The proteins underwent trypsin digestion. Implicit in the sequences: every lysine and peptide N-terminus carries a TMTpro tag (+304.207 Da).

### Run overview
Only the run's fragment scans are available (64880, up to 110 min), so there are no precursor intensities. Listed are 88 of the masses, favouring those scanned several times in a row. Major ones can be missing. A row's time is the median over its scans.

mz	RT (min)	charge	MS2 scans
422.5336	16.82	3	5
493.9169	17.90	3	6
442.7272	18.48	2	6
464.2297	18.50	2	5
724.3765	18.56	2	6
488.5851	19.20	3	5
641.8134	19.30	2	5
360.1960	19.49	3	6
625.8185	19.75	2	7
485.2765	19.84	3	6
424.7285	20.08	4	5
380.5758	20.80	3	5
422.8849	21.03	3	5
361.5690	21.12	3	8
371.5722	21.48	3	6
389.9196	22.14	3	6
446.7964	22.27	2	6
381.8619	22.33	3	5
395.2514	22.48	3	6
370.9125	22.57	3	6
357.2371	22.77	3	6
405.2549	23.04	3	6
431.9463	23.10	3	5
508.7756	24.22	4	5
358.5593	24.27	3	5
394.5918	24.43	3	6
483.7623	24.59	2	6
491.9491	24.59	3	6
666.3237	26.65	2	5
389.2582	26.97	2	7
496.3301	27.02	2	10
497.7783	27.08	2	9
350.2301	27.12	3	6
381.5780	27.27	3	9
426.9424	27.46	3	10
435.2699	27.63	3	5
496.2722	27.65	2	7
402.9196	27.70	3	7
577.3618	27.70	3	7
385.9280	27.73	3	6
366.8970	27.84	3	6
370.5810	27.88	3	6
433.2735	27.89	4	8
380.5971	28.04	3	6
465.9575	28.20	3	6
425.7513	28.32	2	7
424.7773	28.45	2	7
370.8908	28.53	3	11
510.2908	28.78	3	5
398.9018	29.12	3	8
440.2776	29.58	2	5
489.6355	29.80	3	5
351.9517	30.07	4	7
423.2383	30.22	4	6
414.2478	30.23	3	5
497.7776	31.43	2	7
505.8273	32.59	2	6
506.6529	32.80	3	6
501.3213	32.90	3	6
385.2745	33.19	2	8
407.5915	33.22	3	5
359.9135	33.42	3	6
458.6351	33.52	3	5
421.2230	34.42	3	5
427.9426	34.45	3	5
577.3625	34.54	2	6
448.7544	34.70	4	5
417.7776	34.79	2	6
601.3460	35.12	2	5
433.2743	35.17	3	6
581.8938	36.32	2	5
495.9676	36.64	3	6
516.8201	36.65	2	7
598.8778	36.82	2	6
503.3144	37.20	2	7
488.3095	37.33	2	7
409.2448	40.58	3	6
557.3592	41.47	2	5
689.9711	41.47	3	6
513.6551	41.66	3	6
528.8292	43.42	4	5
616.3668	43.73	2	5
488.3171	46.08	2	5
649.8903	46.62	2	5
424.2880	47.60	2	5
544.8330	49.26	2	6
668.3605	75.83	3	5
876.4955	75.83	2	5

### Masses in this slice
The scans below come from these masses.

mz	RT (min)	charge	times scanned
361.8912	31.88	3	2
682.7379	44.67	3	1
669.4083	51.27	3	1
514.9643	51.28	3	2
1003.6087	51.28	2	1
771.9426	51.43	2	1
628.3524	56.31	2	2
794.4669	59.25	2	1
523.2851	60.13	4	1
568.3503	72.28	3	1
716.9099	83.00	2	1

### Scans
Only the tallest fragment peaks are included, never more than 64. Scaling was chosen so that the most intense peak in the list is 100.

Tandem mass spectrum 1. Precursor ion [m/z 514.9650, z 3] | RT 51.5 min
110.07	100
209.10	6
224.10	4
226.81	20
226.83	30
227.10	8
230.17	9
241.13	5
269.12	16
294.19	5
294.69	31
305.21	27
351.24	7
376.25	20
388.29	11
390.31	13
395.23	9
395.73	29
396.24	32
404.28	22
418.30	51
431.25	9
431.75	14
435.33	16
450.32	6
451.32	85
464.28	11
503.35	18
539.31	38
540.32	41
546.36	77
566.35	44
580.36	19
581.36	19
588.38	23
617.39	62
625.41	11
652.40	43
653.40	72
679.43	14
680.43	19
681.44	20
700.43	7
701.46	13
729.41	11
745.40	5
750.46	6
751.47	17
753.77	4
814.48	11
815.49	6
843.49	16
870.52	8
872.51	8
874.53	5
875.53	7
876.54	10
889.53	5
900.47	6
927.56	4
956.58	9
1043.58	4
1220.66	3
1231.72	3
Proposed sequence: LQPGNYDK
Confidence: near certain
Assignments: 451.32 (y1); 566.35 (y2); 729.41 (y3); 900.47 (y5); 418.30 (b1); 546.36 (b2); 700.43 (b4); 814.48 (b5); 390.31 (a1); 269.12 (int PGN); 305.21 (cleaved tag)

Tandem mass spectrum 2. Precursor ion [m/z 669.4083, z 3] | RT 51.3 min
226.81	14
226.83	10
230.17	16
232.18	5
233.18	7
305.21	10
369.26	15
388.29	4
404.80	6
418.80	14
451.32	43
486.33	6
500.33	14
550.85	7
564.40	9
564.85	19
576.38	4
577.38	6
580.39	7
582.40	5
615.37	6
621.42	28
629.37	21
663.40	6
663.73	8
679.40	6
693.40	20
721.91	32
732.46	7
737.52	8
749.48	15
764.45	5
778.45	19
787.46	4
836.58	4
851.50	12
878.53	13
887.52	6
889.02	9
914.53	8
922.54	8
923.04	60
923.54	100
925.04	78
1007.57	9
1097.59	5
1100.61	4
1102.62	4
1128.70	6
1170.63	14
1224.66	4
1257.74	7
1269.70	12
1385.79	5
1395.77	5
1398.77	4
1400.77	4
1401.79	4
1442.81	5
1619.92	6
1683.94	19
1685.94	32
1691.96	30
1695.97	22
Proposed sequence: KVYEEQGIK
Confidence: near certain
Assignments: 451.32 (y1); 564.40 (y2); 621.42 (y3); 749.48 (y4); 878.53 (y5); 1007.57 (y6); 1170.63 (y7); 1269.70 (y8); 737.52 (b1); 369.26 (b1++); 836.58 (b2); 418.80 (b2++); 500.33 (b3++); 1128.70 (b4); 564.85 (b4++); 1257.74 (b5); 629.37 (b5++); 1385.79 (b6); 693.40 (b6++); 1442.81 (b7); 721.91 (b7++); 778.45 (b8++); 732.46 (y4-NH3); 663.40 (precursor-H2O+++); 663.73 (precursor-NH3+++); 305.21 (cleaved tag)

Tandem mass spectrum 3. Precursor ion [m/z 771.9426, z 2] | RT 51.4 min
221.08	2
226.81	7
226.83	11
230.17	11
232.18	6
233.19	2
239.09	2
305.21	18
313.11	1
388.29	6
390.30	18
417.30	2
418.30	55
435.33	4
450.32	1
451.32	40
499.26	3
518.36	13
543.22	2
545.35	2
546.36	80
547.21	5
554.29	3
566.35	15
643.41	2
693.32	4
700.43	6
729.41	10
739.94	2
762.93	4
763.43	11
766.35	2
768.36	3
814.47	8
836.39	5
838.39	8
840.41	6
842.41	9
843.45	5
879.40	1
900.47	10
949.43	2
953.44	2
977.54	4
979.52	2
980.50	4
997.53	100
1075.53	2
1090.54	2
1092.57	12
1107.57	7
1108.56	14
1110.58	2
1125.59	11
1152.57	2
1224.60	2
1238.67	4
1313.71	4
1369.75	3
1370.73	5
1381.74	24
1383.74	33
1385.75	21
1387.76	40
The same neutral mass as scan 1, at another charge and at about the same time. Shared peaks include scan 1's b1, b2, b4, b5, y1, y2, y3 and y5.
Proposed sequence: LQPGNYDK
Confidence: near certain
Assignments: 451.32 (y1); 566.35 (y2); 729.41 (y3); 843.45 (y4); 900.47 (y5); 997.53 (y6); 499.26 (y6++); 1125.59 (y7); 418.30 (b1); 546.36 (b2); 643.41 (b3); 700.43 (b4); 814.47 (b5); 977.54 (b6); 1092.57 (b7); 979.52 (y6-H2O); 980.50 (y6-NH3); 1107.57 (y7-H2O); 1108.56 (y7-NH3); 554.29 (y7-H2O++); 1075.53 (b7-NH3); 390.30 (a1); 518.36 (a2); 762.93 (precursor-H2O++); 763.43 (precursor-NH3++); 547.21 (int PGNYD); 305.21 (cleaved tag)

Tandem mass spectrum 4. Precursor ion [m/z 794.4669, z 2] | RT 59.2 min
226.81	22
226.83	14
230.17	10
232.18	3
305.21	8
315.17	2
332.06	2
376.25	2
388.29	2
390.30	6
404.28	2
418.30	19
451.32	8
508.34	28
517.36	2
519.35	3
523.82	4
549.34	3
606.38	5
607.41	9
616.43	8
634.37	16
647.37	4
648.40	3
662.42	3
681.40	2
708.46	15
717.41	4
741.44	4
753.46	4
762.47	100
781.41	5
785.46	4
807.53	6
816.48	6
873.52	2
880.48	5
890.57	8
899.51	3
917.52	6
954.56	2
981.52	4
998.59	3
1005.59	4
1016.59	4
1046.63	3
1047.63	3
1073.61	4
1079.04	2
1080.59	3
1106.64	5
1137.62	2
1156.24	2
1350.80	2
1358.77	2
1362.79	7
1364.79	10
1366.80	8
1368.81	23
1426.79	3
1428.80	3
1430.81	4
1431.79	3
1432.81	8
Proposed sequence: LTDM(ox)VTVGK
Confidence: near certain
Assignments: 451.32 (y1); 508.34 (y2); 607.41 (y3); 708.46 (y4); 807.53 (y5); 954.56 (y6); 418.30 (b1); 519.35 (b2); 634.37 (b3); 781.41 (b4); 880.48 (b5); 981.52 (b6); 1080.59 (b7); 1137.62 (b8); 1005.59 (y7-CH4SO); 1106.64 (y8-CH4SO); 717.41 (b4-CH4SO); 816.48 (b5-CH4SO); 917.52 (b6-CH4SO); 1016.59 (b7-CH4SO); 1073.61 (b8-CH4SO); 390.30 (a1); 606.38 (a3); 762.47 (precursor-CH4SO++); 785.46 (precursor-H2O++); 305.21 (cleaved tag)

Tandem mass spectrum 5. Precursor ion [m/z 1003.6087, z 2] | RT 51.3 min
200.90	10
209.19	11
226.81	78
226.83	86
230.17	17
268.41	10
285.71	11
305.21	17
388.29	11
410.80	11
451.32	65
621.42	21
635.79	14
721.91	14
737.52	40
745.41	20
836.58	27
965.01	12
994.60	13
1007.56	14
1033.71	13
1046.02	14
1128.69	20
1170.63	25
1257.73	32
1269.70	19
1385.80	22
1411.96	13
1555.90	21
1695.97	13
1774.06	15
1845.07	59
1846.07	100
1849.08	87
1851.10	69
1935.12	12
Same neutral mass as scan 2, in a different charge state and at about the same time. The peaks in common include scan 2's b5, b6, b7++, y1, y3, y6, y7 and y8.
Proposed sequence: KVYEEQGIK
Confidence: near certain
Assignments: 451.32 (y1); 621.42 (y3); 1007.56 (y6); 1170.63 (y7); 1269.70 (y8); 737.52 (b1); 836.58 (b2); 1128.69 (b4); 1257.73 (b5); 1385.80 (b6); 721.91 (b7++); 1555.90 (b8); 994.60 (precursor-H2O++); 305.21 (cleaved tag)

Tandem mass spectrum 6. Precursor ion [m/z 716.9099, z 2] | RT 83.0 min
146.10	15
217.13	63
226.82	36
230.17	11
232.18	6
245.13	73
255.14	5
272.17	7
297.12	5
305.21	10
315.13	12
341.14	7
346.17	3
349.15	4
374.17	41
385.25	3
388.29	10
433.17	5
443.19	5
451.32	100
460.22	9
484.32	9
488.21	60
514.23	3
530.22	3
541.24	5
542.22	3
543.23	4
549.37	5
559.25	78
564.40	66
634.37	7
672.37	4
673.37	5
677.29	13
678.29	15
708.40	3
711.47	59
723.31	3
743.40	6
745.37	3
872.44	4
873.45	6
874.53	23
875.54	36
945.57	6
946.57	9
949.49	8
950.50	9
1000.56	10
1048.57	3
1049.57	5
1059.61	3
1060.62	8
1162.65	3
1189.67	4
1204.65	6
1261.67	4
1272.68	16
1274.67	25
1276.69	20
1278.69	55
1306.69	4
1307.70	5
Proposed sequence: ESIWEVLPR
Confidence: very likely
Assignments: 272.17 (y2); 385.25 (y3); 484.32 (y4); 634.37 (b3); 949.49 (b5); 255.14 (y2-NH3); 305.21 (cleaved tag); 950.50 (b5 isotope)

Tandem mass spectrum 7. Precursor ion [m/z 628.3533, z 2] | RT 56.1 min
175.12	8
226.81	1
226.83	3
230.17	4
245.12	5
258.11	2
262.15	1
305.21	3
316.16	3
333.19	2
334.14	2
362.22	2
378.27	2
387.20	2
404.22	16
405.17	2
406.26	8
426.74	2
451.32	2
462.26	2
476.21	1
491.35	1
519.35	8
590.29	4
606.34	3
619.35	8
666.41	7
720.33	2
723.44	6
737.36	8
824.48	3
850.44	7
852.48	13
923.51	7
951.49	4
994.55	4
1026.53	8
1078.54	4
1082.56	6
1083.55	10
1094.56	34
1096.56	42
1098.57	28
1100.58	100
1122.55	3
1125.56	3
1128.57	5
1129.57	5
Proposed sequence: TIFGEAASR
Confidence: near certain
Assignments: 175.12 (y1); 262.15 (y2); 333.19 (y3); 404.22 (y4); 590.29 (y6); 737.36 (y7); 850.44 (y8); 406.26 (b1); 519.35 (b2); 666.41 (b3); 723.44 (b4); 852.48 (b5); 923.51 (b6); 994.55 (b7); 245.12 (y2-NH3); 316.16 (y3-NH3); 387.20 (y4-NH3); 720.33 (y7-NH3); 378.27 (a1); 491.35 (a2); 824.48 (a5); 619.35 (precursor-H2O++); 258.11 (int GEA); 334.14 (int FGE); 405.17 (int FGEA); 305.21 (cleaved tag)

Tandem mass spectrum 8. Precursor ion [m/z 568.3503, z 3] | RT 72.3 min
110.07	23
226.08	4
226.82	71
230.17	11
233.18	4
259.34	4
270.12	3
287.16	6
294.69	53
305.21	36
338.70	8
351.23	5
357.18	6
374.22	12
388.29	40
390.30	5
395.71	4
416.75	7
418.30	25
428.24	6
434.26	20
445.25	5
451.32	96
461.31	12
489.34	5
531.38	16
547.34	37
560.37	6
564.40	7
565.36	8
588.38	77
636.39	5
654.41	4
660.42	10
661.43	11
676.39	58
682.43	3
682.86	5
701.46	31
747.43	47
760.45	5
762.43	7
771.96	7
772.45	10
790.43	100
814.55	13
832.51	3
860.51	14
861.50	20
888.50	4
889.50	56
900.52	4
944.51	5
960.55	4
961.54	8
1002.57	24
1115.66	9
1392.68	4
Proposed sequence: ELENVLLHK
Confidence: near certain
Assignments: 451.32 (y1); 588.38 (y2); 294.69 (y2++); 701.46 (y3); 351.23 (y3++); 814.55 (y4); 434.26 (b1); 547.34 (b2); 676.39 (b3); 790.43 (b4); 889.50 (b5); 1002.57 (b6); 1115.66 (b7); 762.43 (a4); 861.50 (a5); 357.18 (int LEN); 110.07 (imm(H)); 305.21 (cleaved tag)

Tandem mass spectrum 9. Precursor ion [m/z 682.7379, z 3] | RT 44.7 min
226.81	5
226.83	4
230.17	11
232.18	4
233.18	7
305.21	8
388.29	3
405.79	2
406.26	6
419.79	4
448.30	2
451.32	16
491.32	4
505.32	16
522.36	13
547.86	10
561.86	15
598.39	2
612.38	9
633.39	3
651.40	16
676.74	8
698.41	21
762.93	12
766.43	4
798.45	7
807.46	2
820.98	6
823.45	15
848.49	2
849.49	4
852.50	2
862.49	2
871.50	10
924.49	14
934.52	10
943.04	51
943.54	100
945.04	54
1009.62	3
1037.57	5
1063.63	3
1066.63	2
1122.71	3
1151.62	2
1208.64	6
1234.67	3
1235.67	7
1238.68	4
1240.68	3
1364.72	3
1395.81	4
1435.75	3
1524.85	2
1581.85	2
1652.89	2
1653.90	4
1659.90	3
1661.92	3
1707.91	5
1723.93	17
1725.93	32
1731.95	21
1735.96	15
Proposed sequence: TKGNLTGDEAK
Confidence: near certain
Assignments: 451.32 (y1); 522.36 (y2); 651.40 (y3); 766.43 (y4); 823.45 (y5); 924.49 (y6); 1037.57 (y7); 1151.62 (y8); 1208.64 (y9); 820.98 (y10++); 406.26 (b1); 419.79 (b2++); 448.30 (b3++); 1009.62 (b4); 505.32 (b4++); 1122.71 (b5); 561.86 (b5++); 612.38 (b6++); 1395.81 (b8); 698.41 (b8++); 1524.85 (b9); 762.93 (b9++); 798.45 (b10++); 633.39 (y3-H2O); 676.74 (precursor-H2O+++); 305.21 (cleaved tag)

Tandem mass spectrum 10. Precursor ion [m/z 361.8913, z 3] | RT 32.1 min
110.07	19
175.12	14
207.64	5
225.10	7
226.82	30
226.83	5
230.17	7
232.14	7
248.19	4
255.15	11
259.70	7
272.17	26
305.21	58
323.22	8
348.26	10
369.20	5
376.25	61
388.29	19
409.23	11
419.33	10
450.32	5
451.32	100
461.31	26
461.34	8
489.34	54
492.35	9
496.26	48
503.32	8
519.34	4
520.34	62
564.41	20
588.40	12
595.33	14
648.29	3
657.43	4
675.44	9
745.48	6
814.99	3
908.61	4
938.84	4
Proposed sequence: ALVSHPR
Confidence: near certain
Assignments: 175.12 (y1); 272.17 (y2); 409.23 (y3); 496.26 (y4); 595.33 (y5); 376.25 (b1); 489.34 (b2); 588.40 (b3); 675.44 (b4); 255.15 (y2-NH3); 348.26 (a1); 461.34 (a2); 225.10 (int SH); 110.07 (imm(H)); 305.21 (cleaved tag)

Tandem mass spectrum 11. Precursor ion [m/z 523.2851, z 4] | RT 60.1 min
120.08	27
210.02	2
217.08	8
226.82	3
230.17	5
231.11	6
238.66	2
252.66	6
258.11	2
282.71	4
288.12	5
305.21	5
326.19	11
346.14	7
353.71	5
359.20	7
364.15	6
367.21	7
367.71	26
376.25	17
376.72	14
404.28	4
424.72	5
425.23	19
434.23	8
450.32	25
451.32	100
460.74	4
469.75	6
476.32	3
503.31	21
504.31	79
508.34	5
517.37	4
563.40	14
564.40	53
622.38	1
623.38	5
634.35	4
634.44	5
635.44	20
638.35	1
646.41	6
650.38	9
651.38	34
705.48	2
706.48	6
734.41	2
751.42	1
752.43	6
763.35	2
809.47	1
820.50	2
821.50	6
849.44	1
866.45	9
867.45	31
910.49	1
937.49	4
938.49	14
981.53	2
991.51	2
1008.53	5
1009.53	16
Proposed sequence: AQFEELSQRDMK
Confidence: likely
Assignments: 451.32 (y1); 376.25 (b1); 504.31 (b2); 651.38 (b3); 634.35 (b3-NH3); 476.32 (a2); 623.38 (a3); 120.08 (imm(F)); 305.21 (cleaved tag)

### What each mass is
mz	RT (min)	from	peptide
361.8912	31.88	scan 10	ALVSHPR
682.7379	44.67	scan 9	TKGNLTGDEAK
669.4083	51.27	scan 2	KVYEEQGIK
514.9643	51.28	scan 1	LQPGNYDK
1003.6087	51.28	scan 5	KVYEEQGIK
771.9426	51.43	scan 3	LQPGNYDK
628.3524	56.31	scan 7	TIFGEAASR
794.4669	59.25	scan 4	LTDM(ox)VTVGK
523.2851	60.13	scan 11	AQFEELSQRDMK (uncertain)
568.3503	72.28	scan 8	ELENVLLHK
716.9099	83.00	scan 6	ESIWEVLPR